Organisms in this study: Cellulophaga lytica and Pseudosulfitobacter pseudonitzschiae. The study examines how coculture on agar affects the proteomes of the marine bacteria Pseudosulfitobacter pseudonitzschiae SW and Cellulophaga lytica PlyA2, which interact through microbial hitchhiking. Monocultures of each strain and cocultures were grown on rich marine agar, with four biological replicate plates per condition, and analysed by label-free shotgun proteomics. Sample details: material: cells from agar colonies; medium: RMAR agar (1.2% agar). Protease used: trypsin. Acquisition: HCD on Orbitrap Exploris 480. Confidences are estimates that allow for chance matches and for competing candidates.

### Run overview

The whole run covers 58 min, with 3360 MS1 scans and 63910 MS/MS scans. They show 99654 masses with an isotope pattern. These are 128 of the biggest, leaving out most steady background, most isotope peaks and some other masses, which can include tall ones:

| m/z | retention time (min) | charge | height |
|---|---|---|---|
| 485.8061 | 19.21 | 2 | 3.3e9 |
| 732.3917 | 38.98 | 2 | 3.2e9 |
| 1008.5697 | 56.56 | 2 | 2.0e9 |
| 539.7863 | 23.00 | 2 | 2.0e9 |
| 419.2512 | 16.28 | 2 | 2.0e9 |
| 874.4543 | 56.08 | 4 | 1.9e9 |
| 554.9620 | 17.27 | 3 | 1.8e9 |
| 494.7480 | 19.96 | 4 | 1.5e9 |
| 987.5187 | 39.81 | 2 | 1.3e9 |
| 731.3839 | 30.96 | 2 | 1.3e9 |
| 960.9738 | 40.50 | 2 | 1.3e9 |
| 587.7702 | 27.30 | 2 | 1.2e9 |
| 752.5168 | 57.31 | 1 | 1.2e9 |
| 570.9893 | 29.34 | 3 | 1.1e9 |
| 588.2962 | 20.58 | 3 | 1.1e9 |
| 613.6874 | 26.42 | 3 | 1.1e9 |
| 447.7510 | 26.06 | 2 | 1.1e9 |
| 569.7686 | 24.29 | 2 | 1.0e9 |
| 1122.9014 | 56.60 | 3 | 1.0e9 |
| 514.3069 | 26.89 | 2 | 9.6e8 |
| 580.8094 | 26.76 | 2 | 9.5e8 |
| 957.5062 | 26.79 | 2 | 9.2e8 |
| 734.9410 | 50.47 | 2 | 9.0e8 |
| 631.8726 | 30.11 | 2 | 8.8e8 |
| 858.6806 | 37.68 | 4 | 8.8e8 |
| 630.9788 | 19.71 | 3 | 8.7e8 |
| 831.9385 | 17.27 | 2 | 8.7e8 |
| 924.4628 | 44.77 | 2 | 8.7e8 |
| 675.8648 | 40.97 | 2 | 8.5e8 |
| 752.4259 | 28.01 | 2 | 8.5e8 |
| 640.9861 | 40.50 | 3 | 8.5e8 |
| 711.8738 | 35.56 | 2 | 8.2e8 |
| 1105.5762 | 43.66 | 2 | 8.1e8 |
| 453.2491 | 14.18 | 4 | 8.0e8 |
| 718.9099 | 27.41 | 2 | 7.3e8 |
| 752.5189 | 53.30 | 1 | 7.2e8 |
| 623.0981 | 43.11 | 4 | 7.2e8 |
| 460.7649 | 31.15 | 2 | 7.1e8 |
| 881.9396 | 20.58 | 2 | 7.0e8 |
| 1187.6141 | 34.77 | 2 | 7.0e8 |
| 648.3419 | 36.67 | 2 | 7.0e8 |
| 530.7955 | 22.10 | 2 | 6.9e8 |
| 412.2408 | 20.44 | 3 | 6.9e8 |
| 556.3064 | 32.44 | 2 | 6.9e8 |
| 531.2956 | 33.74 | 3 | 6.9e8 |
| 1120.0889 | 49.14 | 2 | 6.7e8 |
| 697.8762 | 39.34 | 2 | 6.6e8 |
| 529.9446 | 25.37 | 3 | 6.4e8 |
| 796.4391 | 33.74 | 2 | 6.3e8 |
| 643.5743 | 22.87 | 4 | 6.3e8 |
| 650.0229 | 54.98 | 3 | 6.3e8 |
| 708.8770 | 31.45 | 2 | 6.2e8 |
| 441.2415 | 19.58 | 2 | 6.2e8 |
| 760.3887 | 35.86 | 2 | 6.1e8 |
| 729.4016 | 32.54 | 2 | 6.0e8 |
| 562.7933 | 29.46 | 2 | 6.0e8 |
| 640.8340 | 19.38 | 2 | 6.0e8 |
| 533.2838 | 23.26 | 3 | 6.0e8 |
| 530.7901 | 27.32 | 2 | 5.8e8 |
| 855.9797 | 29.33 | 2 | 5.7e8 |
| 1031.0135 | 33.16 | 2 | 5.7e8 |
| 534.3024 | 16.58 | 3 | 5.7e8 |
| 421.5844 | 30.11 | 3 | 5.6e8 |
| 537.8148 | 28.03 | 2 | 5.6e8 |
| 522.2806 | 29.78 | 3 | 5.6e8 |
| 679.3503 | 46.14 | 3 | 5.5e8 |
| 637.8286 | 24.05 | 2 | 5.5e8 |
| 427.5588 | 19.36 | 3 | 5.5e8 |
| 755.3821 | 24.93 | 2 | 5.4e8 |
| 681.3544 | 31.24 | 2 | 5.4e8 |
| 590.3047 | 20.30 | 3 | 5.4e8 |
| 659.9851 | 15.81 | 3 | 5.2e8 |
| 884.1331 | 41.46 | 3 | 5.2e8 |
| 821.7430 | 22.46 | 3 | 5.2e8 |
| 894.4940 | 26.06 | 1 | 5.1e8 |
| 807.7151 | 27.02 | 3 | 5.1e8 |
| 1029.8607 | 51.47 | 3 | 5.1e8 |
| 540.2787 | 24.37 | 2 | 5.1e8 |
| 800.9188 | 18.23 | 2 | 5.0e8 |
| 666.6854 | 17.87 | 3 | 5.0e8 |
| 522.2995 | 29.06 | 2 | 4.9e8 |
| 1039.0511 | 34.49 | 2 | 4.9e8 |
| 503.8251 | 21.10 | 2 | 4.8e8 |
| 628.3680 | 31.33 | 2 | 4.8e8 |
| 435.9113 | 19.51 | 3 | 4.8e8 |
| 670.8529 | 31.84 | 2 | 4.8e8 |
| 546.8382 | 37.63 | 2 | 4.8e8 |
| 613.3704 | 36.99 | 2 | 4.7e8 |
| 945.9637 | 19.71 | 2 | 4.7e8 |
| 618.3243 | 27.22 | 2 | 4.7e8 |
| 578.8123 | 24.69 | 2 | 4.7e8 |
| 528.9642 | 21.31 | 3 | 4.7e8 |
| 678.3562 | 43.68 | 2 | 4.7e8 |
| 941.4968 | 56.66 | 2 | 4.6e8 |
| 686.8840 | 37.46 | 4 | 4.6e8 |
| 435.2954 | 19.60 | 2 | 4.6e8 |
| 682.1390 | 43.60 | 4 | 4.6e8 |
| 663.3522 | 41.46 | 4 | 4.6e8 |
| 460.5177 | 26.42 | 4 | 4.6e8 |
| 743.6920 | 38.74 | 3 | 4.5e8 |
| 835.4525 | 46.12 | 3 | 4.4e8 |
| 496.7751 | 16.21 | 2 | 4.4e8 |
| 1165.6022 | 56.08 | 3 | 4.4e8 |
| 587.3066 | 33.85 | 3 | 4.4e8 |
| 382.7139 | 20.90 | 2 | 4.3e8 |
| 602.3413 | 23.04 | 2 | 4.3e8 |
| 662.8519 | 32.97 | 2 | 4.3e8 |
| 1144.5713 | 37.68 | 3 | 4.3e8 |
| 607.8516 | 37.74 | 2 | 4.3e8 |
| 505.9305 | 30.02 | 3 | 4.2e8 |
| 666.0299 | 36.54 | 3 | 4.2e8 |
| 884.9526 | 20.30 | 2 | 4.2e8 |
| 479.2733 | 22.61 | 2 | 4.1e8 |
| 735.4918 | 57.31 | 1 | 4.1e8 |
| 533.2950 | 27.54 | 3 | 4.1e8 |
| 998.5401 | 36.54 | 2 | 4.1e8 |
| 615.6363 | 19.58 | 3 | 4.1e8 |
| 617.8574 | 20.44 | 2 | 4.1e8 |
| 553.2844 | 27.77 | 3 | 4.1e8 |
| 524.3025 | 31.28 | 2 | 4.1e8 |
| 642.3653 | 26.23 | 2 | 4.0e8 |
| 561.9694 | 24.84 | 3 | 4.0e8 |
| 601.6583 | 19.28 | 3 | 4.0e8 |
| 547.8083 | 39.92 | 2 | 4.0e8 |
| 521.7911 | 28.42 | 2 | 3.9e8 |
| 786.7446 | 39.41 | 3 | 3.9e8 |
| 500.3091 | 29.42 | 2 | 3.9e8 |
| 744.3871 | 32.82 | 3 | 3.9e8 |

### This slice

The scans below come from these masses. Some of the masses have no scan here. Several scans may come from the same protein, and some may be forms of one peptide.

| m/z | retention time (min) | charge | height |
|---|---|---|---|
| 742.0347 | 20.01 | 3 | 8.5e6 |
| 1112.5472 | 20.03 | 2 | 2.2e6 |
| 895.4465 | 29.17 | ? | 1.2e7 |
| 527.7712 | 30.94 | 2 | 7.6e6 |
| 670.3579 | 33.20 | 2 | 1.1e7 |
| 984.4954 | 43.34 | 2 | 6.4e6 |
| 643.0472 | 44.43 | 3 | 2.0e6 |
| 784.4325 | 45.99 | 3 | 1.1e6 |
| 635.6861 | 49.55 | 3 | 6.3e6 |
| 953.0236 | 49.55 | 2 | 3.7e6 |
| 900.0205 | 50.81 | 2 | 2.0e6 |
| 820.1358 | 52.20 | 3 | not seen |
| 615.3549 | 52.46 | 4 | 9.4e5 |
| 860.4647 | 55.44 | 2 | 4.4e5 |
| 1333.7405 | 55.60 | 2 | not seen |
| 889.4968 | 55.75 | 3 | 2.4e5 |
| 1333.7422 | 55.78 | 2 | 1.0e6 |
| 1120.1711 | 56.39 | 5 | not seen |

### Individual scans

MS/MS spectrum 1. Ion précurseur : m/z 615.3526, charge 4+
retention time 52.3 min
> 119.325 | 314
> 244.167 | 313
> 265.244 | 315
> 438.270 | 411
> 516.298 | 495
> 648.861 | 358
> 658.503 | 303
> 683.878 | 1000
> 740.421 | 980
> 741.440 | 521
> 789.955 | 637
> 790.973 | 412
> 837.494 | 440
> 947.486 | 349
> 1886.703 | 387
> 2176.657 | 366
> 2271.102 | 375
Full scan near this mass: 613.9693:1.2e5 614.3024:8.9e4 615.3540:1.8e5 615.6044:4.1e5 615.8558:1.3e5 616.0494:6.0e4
Shortlist:
  NPLINSGALVIADMLVTHLKNPK (90%)
Protein: Glutaminase (glsA, F0RHL5)
Marked peaks:
* 244.167 = y2
* 438.270 = b4
* 683.878 = y12^2
* 740.421 = y13^2
* 789.955 = y14^2
* 837.494 = y7

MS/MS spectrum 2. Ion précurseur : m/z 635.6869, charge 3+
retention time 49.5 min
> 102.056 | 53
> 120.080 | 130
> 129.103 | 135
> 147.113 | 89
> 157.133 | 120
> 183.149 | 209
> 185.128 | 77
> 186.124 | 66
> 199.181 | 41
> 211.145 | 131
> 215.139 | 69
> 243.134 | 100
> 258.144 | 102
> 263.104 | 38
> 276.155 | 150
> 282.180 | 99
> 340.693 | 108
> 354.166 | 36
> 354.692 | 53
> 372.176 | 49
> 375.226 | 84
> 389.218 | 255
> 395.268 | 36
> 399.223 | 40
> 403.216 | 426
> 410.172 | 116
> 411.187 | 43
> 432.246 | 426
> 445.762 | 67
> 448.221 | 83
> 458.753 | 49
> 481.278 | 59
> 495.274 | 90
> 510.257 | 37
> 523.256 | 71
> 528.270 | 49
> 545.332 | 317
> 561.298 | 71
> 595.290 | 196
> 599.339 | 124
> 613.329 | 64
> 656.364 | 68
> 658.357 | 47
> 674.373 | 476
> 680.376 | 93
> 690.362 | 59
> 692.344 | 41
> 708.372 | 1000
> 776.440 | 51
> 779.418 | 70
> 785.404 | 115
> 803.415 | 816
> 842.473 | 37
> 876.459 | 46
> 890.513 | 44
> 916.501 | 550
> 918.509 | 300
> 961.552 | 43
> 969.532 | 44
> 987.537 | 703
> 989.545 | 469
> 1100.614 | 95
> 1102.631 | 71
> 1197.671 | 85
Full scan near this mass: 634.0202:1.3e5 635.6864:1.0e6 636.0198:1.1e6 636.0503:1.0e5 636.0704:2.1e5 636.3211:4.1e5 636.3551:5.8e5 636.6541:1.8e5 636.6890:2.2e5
Shortlist:
  GKFDFLPIALEELGVEK (99%)
Protein: Molybdopterin molybdenumtransferase (Celly_2805, F0RB45)
Marked peaks:
* 102.056 = Imm-E
* 120.080 = Imm-F
* 129.103 = y1-H2O
* 147.113 = y1
* 157.133 = IA-CO internal
* 183.149 = LP-CO internal
* 185.128 = IA internal
* 186.124 = b2
* 211.145 = LP internal
* 215.139 = LE-CO internal
* 243.134 = LE internal
* 258.144 = y2-H2O
* 263.104 = FD internal
* 276.155 = y2
* 282.180 = PIA internal
* 354.166 = LEE-H2O internal
* 354.692 = b6^2
* 372.176 = LEE internal
* 375.226 = y3
* 395.268 = LPIA internal
* 399.223 = ELGV internal
* 403.216 = b7^2
* 410.172 = FDF internal
* 432.246 = y4
* 448.221 = b4
* 458.753 = y8^2
* 495.274 = b9^2
* 523.256 = FDFL internal
* 545.332 = y5
* 595.290 = b5
* 599.339 = y11^2
* 656.364 = y6-H2O
* 674.373 = y6
* 680.376 = a6
* 690.362 = b6-H2O
* 708.372 = b6
* 785.404 = y7-H2O
* 803.415 = y7
* 890.513 = a8
* 916.501 = y8
* 918.509 = b8
* 961.552 = a9
* 969.532 = y9-H2O
* 987.537 = y9
* 989.545 = b9
* 1100.614 = y10
* 1102.631 = b10
* 1197.671 = y11

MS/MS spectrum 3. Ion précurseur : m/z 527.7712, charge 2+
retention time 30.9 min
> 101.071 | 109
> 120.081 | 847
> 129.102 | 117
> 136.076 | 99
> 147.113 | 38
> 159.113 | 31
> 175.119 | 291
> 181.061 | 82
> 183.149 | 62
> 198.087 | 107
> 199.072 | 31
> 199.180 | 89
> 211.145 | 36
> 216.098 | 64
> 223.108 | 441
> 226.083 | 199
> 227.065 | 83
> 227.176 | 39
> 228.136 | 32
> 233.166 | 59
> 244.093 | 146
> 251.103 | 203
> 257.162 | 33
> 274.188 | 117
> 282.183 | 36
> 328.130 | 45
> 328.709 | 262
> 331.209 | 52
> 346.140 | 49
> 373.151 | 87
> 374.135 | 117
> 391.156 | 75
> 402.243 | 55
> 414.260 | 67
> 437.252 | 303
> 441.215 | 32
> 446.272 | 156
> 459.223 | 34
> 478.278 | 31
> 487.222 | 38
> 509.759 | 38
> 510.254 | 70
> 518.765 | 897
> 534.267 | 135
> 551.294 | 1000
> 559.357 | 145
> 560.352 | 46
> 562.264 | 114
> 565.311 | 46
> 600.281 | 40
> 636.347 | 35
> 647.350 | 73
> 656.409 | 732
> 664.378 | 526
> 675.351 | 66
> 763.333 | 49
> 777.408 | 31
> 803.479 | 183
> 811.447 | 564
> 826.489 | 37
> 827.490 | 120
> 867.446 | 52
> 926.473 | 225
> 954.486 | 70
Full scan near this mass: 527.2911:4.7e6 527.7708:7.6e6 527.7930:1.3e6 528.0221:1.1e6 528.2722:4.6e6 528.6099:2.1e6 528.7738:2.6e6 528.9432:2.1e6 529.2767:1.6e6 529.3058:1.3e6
Shortlist:
  QDFLNYVR (99%)
Protein: Glutaminase (glsA, F0RHL5)
Marked peaks:
* 101.071 = a1
* 120.081 = Imm-F
* 136.076 = Imm-Y
* 175.119 = y1
* 216.098 = a2
* 226.083 = b2-H2O
* 227.065 = b2-NH3
* 228.136 = LN internal
* 244.093 = b2
* 257.162 = y2-NH3
* 274.188 = y2
* 373.151 = b3-H2O
* 374.135 = b3-NH3
* 437.252 = y3
* 487.222 = b4-NH3
* 518.765 = precursor-H2O^2
* 534.267 = y4-NH3
* 551.294 = y4
* 600.281 = b5-H2O
* 647.350 = y5-NH3
* 664.378 = y5
* 811.447 = y6
* 926.473 = y7
Probably mixed in: SYFPIAVTR (2+, m/z 527.29): b2 251.103, y4 446.272, y5 559.357, y6 656.409, y7 803.479

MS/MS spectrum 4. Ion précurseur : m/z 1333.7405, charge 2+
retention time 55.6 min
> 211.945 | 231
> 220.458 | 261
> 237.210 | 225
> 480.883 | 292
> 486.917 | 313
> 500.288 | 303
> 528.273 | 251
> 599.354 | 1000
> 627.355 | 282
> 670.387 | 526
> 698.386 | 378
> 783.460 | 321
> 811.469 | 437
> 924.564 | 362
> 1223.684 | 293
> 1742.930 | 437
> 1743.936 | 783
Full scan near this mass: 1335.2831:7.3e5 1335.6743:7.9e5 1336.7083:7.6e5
Shortlist:
  SGVGGGIVALLPNNFIISTWAPGLNAK (90%)
Protein: Glutaminase (glsA, F0RHL5)
Marked peaks:
* 500.288 = a7
* 528.273 = b7
* 599.354 = y6
* 627.355 = b8
* 670.387 = y7
* 698.386 = b9
* 811.469 = b10
* 924.564 = b11
* 1742.930 = y16
* 1743.936 = y16 isotope

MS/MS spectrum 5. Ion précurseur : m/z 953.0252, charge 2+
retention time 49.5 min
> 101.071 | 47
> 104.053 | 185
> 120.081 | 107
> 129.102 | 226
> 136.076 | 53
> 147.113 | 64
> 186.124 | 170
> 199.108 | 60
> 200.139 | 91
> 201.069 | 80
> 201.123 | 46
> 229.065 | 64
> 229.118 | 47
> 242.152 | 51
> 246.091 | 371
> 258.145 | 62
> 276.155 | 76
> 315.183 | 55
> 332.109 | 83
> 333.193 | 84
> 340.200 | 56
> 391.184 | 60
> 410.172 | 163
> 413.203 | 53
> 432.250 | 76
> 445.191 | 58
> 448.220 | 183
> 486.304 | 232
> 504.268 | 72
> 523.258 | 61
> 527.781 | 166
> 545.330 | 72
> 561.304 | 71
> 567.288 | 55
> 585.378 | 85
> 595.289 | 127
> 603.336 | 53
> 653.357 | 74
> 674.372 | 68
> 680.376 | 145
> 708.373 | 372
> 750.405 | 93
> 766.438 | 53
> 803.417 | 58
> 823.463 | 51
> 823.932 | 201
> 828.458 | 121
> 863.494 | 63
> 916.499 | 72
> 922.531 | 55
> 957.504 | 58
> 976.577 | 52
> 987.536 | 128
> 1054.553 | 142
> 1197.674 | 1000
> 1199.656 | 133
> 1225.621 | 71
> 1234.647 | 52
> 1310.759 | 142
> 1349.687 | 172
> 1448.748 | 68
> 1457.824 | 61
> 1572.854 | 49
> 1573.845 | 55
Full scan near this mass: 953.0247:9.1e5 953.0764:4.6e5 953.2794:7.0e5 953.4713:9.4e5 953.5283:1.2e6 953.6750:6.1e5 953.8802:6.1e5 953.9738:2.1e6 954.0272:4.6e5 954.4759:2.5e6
Same neutral mass as scan 2, at another charge and at about the same time. The peaks in common include that scan's y2, y4, y5, y6, y7, y8, y9 and y11.
Shortlist:
  GKFDFLPIALEELGVEK (99%)
Protein: Molybdopterin molybdenumtransferase (Celly_2805, F0RB45)
Marked peaks:
* 120.081 = Imm-F
* 129.102 = y1-H2O
* 147.113 = y1
* 186.124 = b2
* 201.123 = VE-CO internal
* 229.118 = VE internal
* 258.145 = y2-H2O
* 276.155 = y2
* 315.183 = b3-H2O
* 333.193 = b3
* 410.172 = FDF internal
* 432.250 = y4
* 448.220 = b4
* 523.258 = FDFL internal
* 545.330 = y5
* 595.289 = b5
* 674.372 = y6
* 680.376 = a6
* 708.373 = b6
* 803.417 = y7
* 916.499 = y8
* 987.536 = y9
* 1197.674 = y11
* 1310.759 = y12
* 1457.824 = y13
* 1572.854 = y14
* 1573.845 = y14 isotope
Probably mixed in: EMPTVDEELLFVIDEK (2+, m/z 953.97): y3 391.184, y4 504.268, y5 603.336, y6 750.405, y7 863.494, y8 976.577, y11 1349.687, y12 1448.748

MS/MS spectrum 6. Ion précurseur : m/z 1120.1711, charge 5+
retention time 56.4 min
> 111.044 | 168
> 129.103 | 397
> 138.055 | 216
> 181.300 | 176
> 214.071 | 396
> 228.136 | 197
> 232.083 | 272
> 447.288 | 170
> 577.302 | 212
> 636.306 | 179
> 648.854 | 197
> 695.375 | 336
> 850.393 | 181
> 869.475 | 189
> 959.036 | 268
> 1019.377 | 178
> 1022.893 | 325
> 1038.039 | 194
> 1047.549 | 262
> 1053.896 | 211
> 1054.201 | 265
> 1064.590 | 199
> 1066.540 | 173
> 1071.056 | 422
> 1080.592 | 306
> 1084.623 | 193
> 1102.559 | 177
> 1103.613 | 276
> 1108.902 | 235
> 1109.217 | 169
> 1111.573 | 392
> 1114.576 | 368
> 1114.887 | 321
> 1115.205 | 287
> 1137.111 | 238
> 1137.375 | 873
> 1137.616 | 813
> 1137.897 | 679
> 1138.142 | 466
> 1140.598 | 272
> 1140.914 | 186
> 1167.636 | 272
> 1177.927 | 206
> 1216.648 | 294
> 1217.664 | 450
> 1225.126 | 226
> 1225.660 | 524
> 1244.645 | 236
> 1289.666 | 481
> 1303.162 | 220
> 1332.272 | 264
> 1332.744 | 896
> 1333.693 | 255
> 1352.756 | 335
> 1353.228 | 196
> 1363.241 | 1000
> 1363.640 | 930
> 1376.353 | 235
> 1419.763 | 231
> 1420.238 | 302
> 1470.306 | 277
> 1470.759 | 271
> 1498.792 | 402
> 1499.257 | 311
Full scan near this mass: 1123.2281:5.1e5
Shortlist: no confident match

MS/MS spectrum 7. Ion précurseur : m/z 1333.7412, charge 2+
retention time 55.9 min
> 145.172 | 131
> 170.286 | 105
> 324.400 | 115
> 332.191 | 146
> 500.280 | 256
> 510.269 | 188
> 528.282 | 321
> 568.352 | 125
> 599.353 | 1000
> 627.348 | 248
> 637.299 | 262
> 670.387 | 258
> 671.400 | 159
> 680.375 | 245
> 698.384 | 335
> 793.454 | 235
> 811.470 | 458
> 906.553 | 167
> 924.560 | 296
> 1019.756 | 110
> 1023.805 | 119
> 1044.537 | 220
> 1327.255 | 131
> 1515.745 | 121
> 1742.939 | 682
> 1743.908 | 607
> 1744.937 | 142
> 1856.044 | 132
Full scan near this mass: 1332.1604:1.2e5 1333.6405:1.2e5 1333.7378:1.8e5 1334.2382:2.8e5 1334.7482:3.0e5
Same precursor as scan 4 and at about the same time. The peaks in common include that scan's b7, b8, b9, b10, b11, y6, y7 and y16.
Shortlist:
  SGVGGGIVALLPNNFIISTWAPGLNAK (90%)
Protein: Glutaminase (glsA, F0RHL5)
Marked peaks:
* 332.191 = y3
* 510.269 = b7-H2O
* 528.282 = b7
* 599.353 = y6
* 627.348 = b8
* 670.387 = y7
* 680.375 = b9-H2O
* 698.384 = b9
* 793.454 = b10-H2O
* 811.470 = b10
* 906.553 = b11-H2O
* 924.560 = b11
* 1044.537 = y10
* 1742.939 = y16

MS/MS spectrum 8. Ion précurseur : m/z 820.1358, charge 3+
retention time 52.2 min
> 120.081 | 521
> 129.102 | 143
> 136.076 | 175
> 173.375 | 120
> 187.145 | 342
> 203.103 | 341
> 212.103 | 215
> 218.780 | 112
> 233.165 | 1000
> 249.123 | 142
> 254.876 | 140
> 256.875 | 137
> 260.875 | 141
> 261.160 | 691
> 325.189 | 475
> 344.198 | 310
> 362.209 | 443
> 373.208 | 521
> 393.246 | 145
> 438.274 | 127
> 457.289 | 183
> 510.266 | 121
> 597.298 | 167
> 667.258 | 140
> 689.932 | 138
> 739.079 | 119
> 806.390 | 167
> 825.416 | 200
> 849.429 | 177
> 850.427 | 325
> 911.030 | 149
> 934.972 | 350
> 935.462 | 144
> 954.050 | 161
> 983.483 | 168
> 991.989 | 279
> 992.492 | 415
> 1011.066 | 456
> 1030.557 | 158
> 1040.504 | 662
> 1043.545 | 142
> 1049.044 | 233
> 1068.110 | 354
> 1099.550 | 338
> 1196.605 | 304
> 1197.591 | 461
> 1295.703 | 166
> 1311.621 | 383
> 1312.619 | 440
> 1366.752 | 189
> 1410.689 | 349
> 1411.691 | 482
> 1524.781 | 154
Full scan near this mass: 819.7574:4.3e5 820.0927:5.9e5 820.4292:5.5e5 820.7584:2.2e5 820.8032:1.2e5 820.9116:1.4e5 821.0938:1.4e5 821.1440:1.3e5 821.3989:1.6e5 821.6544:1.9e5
Shortlist:
  NPLINSGALVIADMLVTHLKNPK (90%)
Protein: Glutaminase (glsA, F0RHL5)
Marked peaks:
* 129.102 = y1-H2O
* 212.103 = b2
* 325.189 = b3
* 438.274 = b4
* 954.050 = y18^2
* 1011.066 = y19^2
* 1295.703 = y11
* 1366.752 = y12

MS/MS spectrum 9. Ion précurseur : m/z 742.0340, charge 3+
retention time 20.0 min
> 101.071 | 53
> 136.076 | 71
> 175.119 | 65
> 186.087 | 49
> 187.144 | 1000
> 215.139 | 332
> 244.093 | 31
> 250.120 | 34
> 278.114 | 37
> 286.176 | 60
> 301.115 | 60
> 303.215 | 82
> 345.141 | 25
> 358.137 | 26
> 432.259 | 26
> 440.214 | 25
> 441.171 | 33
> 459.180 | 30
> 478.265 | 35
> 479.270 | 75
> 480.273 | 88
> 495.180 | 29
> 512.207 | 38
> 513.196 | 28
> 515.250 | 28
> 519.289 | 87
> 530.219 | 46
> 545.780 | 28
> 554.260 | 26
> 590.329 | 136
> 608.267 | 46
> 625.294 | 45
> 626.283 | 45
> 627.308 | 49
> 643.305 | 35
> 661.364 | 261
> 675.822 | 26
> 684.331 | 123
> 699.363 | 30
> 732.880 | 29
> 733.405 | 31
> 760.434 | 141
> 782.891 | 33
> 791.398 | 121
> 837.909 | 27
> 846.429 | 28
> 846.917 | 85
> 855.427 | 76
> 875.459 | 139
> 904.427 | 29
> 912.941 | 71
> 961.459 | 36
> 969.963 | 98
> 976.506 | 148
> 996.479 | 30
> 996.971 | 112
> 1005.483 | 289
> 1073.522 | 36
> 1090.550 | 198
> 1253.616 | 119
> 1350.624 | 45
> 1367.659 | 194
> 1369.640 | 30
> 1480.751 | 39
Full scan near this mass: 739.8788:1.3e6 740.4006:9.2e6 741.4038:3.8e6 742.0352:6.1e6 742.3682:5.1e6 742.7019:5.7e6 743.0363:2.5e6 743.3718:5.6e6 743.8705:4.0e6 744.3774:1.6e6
Shortlist:
  TIANDQTINYNTDVAASEKR (99%)
Protein: Glutaminase (glsA, F0RHL5)
Marked peaks:
* 101.071 = Imm-Q
* 136.076 = Imm-Y
* 175.119 = y1
* 186.087 = AN internal
* 187.144 = a2
* 215.139 = b2
* 244.093 = DQ internal
* 250.120 = NY-CO internal
* 278.114 = NY internal
* 286.176 = b3
* 301.115 = AND internal
* 303.215 = y2
* 345.141 = DQT internal
* 358.137 = NDQ internal
* 432.259 = y3
* 515.250 = b5
* 519.289 = y4
* 545.780 = y10^2
* 590.329 = y5
* 625.294 = b6-H2O
* 626.283 = b6-NH3
* 627.308 = y11^2
* 643.305 = b6
* 661.364 = y6
* 675.822 = y12-NH3^2
* 684.331 = y12^2
* 760.434 = y7
* 782.891 = y14-NH3^2
* 791.398 = y14^2
* 846.429 = y15-H2O^2
* 846.917 = y15-NH3^2
* 855.427 = y15^2
* 875.459 = y8
* 904.427 = y16-NH3^2
* 912.941 = y16^2
* 969.963 = y17^2
* 976.506 = y9
* 996.479 = y18-H2O^2
* 996.971 = y18-NH3^2
* 1005.483 = y18^2
* 1073.522 = y10-NH3
* 1090.550 = y10
* 1253.616 = y11
* 1350.624 = y12-NH3
* 1367.659 = y12
* 1480.751 = y13

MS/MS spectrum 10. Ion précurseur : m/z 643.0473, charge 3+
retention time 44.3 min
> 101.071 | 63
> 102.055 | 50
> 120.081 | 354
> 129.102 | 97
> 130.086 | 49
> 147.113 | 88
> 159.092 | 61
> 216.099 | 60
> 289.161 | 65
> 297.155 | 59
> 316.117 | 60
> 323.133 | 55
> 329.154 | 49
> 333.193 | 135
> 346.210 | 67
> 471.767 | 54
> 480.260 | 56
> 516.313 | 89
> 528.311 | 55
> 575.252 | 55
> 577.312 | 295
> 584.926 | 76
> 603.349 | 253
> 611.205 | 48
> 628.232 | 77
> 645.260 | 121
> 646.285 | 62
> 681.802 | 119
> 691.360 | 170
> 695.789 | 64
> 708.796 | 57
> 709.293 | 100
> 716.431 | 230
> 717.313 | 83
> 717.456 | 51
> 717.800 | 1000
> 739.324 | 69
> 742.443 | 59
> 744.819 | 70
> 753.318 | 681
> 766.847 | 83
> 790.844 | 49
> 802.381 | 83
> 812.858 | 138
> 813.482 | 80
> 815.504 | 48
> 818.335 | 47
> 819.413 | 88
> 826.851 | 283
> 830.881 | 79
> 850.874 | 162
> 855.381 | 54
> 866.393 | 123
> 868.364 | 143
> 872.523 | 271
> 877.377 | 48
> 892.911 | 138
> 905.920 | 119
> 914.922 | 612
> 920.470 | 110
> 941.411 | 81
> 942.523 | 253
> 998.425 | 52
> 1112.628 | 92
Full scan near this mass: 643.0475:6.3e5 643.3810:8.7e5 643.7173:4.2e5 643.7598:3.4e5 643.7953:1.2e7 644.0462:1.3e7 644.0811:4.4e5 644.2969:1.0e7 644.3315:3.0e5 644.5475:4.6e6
Shortlist:
  KNTLITAAEIGVLSAVGAAK (99%)
Protein: Molybdopterin molybdenumtransferase (Celly_2805, F0RB45)
Marked peaks:
* 102.055 = Imm-E
* 129.102 = y1-H2O
* 130.086 = y1-NH3
* 147.113 = y1
* 346.210 = y4
* 471.767 = b9^2
* 516.313 = y6
* 528.311 = b10^2
* 603.349 = y7
* 716.431 = y8
* 742.443 = b7
* 813.482 = b8
* 815.504 = y9
* 872.523 = y10
* 942.523 = b9
* 1112.628 = b11

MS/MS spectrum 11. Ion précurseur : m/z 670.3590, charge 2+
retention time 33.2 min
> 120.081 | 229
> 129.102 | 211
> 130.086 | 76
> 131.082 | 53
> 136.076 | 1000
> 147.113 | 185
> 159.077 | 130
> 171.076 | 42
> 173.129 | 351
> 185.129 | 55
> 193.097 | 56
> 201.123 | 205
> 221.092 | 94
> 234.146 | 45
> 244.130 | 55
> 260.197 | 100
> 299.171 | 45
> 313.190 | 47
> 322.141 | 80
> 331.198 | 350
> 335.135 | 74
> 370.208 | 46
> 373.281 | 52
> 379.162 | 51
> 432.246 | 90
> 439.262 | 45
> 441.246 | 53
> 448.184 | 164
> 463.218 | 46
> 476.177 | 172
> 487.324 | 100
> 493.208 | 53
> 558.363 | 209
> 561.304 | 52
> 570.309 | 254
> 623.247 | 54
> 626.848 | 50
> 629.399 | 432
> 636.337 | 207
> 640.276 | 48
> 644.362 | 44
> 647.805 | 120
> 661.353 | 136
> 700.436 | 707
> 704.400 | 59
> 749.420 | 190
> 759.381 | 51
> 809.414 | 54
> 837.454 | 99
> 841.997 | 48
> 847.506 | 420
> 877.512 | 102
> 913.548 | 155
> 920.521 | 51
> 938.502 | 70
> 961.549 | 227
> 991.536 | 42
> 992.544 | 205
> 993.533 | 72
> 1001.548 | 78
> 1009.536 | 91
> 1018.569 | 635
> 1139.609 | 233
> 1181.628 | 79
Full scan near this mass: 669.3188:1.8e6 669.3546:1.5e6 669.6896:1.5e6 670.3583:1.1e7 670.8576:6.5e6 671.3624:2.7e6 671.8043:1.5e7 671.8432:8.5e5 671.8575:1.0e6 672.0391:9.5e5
Shortlist:
  TGYGNFAAANLLK (99%)
Protein: Glutaminase (glsA, F0RHL5)
Marked peaks:
* 120.081 = Imm-F
* 129.102 = y1-H2O
* 130.086 = y1-NH3
* 131.082 = a2
* 136.076 = Imm-Y
* 147.113 = y1
* 159.077 = b2
* 193.097 = GY-CO internal
* 221.092 = GY internal
* 260.197 = y2
* 299.171 = ANL internal
* 322.141 = b3
* 335.135 = YGN internal
* 370.208 = AANL internal
* 373.281 = y3
* 379.162 = b4
* 476.177 = b5-NH3
* 487.324 = y4
* 493.208 = b5
* 558.363 = y5
* 623.247 = b6-NH3
* 629.399 = y6
* 640.276 = b6
* 661.353 = precursor-H2O^2
* 700.436 = y7
* 847.506 = y8
* 961.549 = y9
* 1001.548 = y10-NH3
* 1018.569 = y10
* 1181.628 = y11

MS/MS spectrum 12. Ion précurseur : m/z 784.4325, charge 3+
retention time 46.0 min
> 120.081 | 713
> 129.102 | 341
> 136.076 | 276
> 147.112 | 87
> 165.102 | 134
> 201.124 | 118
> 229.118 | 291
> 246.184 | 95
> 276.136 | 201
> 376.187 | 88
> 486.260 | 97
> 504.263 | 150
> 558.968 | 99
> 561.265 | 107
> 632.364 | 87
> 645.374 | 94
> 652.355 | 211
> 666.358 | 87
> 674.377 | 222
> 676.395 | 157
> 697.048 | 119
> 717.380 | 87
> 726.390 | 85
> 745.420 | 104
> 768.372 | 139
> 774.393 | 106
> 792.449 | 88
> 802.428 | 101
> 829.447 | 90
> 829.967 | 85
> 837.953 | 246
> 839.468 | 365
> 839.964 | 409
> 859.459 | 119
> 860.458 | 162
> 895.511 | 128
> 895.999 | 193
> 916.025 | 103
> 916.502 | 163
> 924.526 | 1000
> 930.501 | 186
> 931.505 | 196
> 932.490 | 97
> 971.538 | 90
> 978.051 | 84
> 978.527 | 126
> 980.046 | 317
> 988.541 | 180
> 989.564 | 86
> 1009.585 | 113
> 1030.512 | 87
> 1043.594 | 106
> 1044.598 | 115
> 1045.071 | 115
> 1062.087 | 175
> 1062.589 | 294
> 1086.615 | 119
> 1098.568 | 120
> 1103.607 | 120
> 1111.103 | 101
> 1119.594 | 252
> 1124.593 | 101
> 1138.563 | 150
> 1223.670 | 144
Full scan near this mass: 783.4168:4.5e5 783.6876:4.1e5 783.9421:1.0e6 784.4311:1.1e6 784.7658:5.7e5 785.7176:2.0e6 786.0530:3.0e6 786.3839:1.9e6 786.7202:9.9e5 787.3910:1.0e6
Shortlist:
  IDFQGIINNIHNNLIKEEVK (99%)
Protein: Glutaminase (glsA, F0RHL5)
Marked peaks:
* 120.081 = Imm-F
* 129.102 = y1-H2O
* 147.112 = y1
* 201.124 = a2
* 229.118 = b2
* 246.184 = y2
* 276.136 = FQ internal
* 376.187 = b3
* 486.260 = y4-H2O
* 504.263 = y4
* 561.265 = b5
* 632.364 = y5
* 717.380 = y12-NH3^2
* 839.468 = y14^2
* 839.964 = y14^2 isotope
* 860.458 = b15^2
* 895.999 = y15^2
* 980.046 = y17-NH3^2
* 988.541 = y17^2
* 1062.087 = y18^2
* 1062.589 = y18^2 isotope
* 1086.615 = y9
* 1119.594 = y19^2
* 1223.670 = y10

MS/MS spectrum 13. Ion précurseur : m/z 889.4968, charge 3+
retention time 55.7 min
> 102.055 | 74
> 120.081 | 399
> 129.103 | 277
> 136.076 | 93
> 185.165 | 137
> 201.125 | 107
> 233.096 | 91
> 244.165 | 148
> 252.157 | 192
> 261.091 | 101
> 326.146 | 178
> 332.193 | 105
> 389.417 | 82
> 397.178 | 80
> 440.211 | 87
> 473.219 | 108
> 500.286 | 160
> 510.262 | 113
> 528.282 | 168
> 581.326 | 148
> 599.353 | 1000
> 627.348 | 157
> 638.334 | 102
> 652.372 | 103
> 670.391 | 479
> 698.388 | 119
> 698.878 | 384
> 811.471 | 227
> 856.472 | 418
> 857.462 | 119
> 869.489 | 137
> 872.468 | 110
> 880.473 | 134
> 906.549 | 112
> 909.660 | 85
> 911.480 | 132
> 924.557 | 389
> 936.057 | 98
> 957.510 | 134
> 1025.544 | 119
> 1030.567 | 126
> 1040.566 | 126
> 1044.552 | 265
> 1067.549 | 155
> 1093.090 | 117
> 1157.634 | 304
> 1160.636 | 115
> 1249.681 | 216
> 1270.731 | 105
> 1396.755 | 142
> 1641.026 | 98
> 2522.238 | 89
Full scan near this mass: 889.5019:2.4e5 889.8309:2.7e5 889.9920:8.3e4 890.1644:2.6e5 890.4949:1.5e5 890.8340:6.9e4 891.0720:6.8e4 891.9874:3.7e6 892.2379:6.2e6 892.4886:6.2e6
Same neutral mass as scan 7, at another charge and at about the same time. Recurring here: that scan's b8, b9, b10, b11, y3, y6, y7 and y10.
Shortlist:
  SGVGGGIVALLPNNFIISTWAPGLNAK (99%)
Protein: Glutaminase (glsA, F0RHL5)
Marked peaks:
* 120.081 = Imm-F
* 129.103 = y1-H2O
* 201.125 = y2-NH3
* 326.146 = PNN internal
* 332.193 = y3
* 473.219 = PNNF internal
* 500.286 = a7
* 510.262 = b7-H2O
* 528.282 = b7
* 599.353 = y6
* 627.348 = b8
* 670.391 = y7
* 698.388 = b9
* 811.471 = b10
* 856.472 = y8
* 906.549 = b11-H2O
* 924.557 = b11
* 957.510 = y9
* 1044.552 = y10
* 1157.634 = y11
* 1249.681 = b14
* 1270.731 = y12
* 1396.755 = b15

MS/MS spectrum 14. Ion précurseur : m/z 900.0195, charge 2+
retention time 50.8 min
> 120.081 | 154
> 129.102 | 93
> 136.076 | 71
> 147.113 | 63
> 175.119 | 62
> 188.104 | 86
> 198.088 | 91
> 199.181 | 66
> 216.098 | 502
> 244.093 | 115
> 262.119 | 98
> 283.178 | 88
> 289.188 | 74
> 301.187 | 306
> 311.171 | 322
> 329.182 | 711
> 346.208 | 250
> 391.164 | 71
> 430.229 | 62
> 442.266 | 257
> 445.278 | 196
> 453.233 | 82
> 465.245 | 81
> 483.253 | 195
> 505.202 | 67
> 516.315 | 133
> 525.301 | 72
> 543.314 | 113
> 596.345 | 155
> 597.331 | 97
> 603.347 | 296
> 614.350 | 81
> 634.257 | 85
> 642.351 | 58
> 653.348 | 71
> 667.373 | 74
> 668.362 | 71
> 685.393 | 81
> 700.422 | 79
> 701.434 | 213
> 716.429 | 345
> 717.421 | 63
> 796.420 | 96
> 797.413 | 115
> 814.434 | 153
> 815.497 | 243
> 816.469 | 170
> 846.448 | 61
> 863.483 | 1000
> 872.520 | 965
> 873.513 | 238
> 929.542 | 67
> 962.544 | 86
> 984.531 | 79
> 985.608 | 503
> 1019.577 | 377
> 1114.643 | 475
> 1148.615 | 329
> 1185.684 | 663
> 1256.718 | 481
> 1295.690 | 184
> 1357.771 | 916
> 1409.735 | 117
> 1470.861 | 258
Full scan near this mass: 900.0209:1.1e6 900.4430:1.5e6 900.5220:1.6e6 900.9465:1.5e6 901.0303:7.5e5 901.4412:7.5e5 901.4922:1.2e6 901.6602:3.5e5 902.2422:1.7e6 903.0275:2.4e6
Compared with scan 10, this peptide measures about 128.10 Da lighter. Shared peaks include scan 10's y1, y4, y6, y7, y8, y9 and y10. Moved by the same mass: that scan's b7 to 614.350 (b6 here), b8 to 685.393 (b7 here), b9 to 814.434 (b8 here), b11 to 984.531 (b10 here).
Shortlist:
  NTLITAAEIGVLSAVGAAK (99%)
Protein: Molybdopterin molybdenumtransferase (Celly_2805, F0RB45)
Marked peaks:
* 129.102 = y1-H2O
* 147.113 = y1
* 188.104 = a2
* 198.088 = b2-H2O
* 216.098 = b2
* 289.188 = y3
* 301.187 = a3
* 311.171 = b3-H2O
* 329.182 = b3
* 346.208 = y4
* 442.266 = b4
* 445.278 = y5
* 516.315 = y6
* 525.301 = b5-H2O
* 543.314 = b5
* 596.345 = b6-H2O
* 597.331 = b6-NH3
* 603.347 = y7
* 614.350 = b6
* 667.373 = b7-H2O
* 668.362 = b7-NH3
* 685.393 = b7
* 716.429 = y8
* 796.420 = b8-H2O
* 797.413 = b8-NH3
* 814.434 = b8
* 815.497 = y9
* 872.520 = y10
* 984.531 = b10
* 985.608 = y11
* 1114.643 = y12
* 1185.684 = y13
* 1256.718 = y14
* 1357.771 = y15
* 1470.861 = y16
Probably mixed in: ENFNFEGVPISLFMR (2+, m/z 900.44): y1 175.119, b2 244.093, b3 391.164, b4 505.202, y5 653.348, y7 863.483, y8 962.544, y9 1019.577, y10 1148.615, y11 1295.690

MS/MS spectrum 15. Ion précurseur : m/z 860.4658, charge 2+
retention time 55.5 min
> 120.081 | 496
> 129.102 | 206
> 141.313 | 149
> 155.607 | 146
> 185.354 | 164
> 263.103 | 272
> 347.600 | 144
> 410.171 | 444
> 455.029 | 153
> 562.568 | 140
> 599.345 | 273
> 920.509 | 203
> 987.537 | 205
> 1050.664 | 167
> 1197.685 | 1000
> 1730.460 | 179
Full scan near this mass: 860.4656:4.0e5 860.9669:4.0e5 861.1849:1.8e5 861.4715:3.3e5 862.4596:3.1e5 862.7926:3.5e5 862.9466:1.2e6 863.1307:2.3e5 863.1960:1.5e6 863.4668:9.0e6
Compared with scan 5, this peptide measures about 185.12 Da lighter. Recurring here: that scan's y9 and y11. Shifted by that mass: that scan's b4 to 263.103 (b2 here), b5 to 410.171 (b3 here).
Shortlist:
  FDFLPIALEELGVEK (90%)
Protein: Molybdopterin molybdenumtransferase (Celly_2805, F0RB45)
Marked peaks:
* 120.081 = Imm-F
* 129.102 = y1-H2O
* 263.103 = b2
* 410.171 = b3
* 599.345 = y11^2
* 987.537 = y9
* 1197.685 = y11

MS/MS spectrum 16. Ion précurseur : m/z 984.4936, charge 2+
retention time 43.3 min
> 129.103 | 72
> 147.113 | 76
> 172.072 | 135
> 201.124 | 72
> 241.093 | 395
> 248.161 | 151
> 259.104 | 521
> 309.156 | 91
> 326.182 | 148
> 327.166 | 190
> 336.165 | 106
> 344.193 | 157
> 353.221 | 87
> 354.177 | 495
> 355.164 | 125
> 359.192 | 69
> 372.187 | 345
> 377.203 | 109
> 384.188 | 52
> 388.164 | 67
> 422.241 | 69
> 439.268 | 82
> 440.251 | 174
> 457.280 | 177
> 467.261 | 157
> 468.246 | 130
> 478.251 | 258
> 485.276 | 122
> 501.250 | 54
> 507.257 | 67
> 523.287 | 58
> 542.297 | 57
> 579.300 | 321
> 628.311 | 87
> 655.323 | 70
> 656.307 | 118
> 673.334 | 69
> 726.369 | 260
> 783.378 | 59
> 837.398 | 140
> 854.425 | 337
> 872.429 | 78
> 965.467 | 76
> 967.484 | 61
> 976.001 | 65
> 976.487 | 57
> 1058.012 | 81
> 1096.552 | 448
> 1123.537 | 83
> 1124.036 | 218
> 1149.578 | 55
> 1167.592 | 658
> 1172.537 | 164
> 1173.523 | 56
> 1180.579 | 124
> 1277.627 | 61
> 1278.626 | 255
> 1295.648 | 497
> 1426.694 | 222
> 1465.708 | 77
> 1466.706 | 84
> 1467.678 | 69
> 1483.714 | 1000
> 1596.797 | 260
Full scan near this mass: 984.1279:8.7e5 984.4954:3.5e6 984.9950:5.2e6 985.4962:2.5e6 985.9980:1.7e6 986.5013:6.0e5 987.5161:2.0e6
Shortlist:
  GNSLLGMQALEQFTTETK (99%)
Protein: Glutaminase (glsA, F0RHL5)
Marked peaks:
* 129.103 = y1-H2O
* 147.113 = y1
* 172.072 = b2
* 201.124 = SL internal
* 241.093 = b3-H2O
* 248.161 = y2
* 259.104 = b3
* 344.193 = a4
* 354.177 = b4-H2O
* 355.164 = b4-NH3
* 359.192 = y3-H2O
* 372.187 = b4
* 377.203 = y3
* 388.164 = GMQA internal
* 457.280 = a5
* 467.261 = b5-H2O
* 468.246 = b5-NH3
* 478.251 = y4
* 485.276 = b5
* 542.297 = b6
* 579.300 = y5
* 655.323 = b7-H2O
* 656.307 = b7-NH3
* 673.334 = b7
* 726.369 = y6
* 783.378 = b8-H2O
* 837.398 = y7-NH3
* 854.425 = y7
* 872.429 = b9
* 965.467 = y8-H2O
* 1096.552 = y9
* 1149.578 = y10-H2O
* 1167.592 = y10
* 1277.627 = y11-H2O
* 1278.626 = y11-NH3
* 1295.648 = y11
* 1426.694 = y12
* 1465.708 = y13-H2O
* 1466.706 = y13-H2O isotope
* 1483.714 = y13
* 1596.797 = y14

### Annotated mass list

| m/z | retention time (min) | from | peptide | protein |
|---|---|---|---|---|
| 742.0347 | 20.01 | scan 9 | TIANDQTINYNTDVAASEKR | glsA |
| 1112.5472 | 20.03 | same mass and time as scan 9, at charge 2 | TIANDQTINYNTDVAASEKR | glsA |
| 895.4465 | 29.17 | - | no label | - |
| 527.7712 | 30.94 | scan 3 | QDFLNYVR | glsA |
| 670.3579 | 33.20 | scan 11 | TGYGNFAAANLLK | glsA |
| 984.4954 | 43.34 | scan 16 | GNSLLGMQALEQFTTETK | glsA |
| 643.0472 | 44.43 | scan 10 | KNTLITAAEIGVLSAVGAAK | Molybdopterin molybdenumtransferase (F0RB45) |
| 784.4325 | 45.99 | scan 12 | IDFQGIINNIHNNLIKEEVK | glsA |
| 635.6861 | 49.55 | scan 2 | GKFDFLPIALEELGVEK | Molybdopterin molybdenumtransferase (F0RB45) |
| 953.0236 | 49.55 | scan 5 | GKFDFLPIALEELGVEK | Molybdopterin molybdenumtransferase (F0RB45) |
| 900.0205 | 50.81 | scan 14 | NTLITAAEIGVLSAVGAAK | Molybdopterin molybdenumtransferase (F0RB45) |
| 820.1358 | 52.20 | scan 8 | NPLINSGALVIADMLVTHLKNPK | glsA |
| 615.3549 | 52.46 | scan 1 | NPLINSGALVIADMLVTHLKNPK | glsA |
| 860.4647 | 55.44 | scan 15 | FDFLPIALEELGVEK | Molybdopterin molybdenumtransferase (F0RB45) |
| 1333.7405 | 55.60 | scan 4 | SGVGGGIVALLPNNFIISTWAPGLNAK | glsA |
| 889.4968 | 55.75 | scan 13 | SGVGGGIVALLPNNFIISTWAPGLNAK | glsA |
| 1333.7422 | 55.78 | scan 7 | SGVGGGIVALLPNNFIISTWAPGLNAK | glsA |
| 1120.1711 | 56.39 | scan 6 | no label | - |

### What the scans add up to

- Scans 1, 3, 4, 7, 8, 9, 11, 12, 13 and 16: 7 peptides of Glutaminase (glsA, F0RHL5). These scans cover residues 2-21, 110-173 and 256-300 of its 304 residues.
- Scans 2, 5, 10, 14 and 15: 4 peptides of Molybdopterin molybdenumtransferase (Celly_2805, F0RB45). These scans cover residues 146-165 and 249-265 of its 399 residues.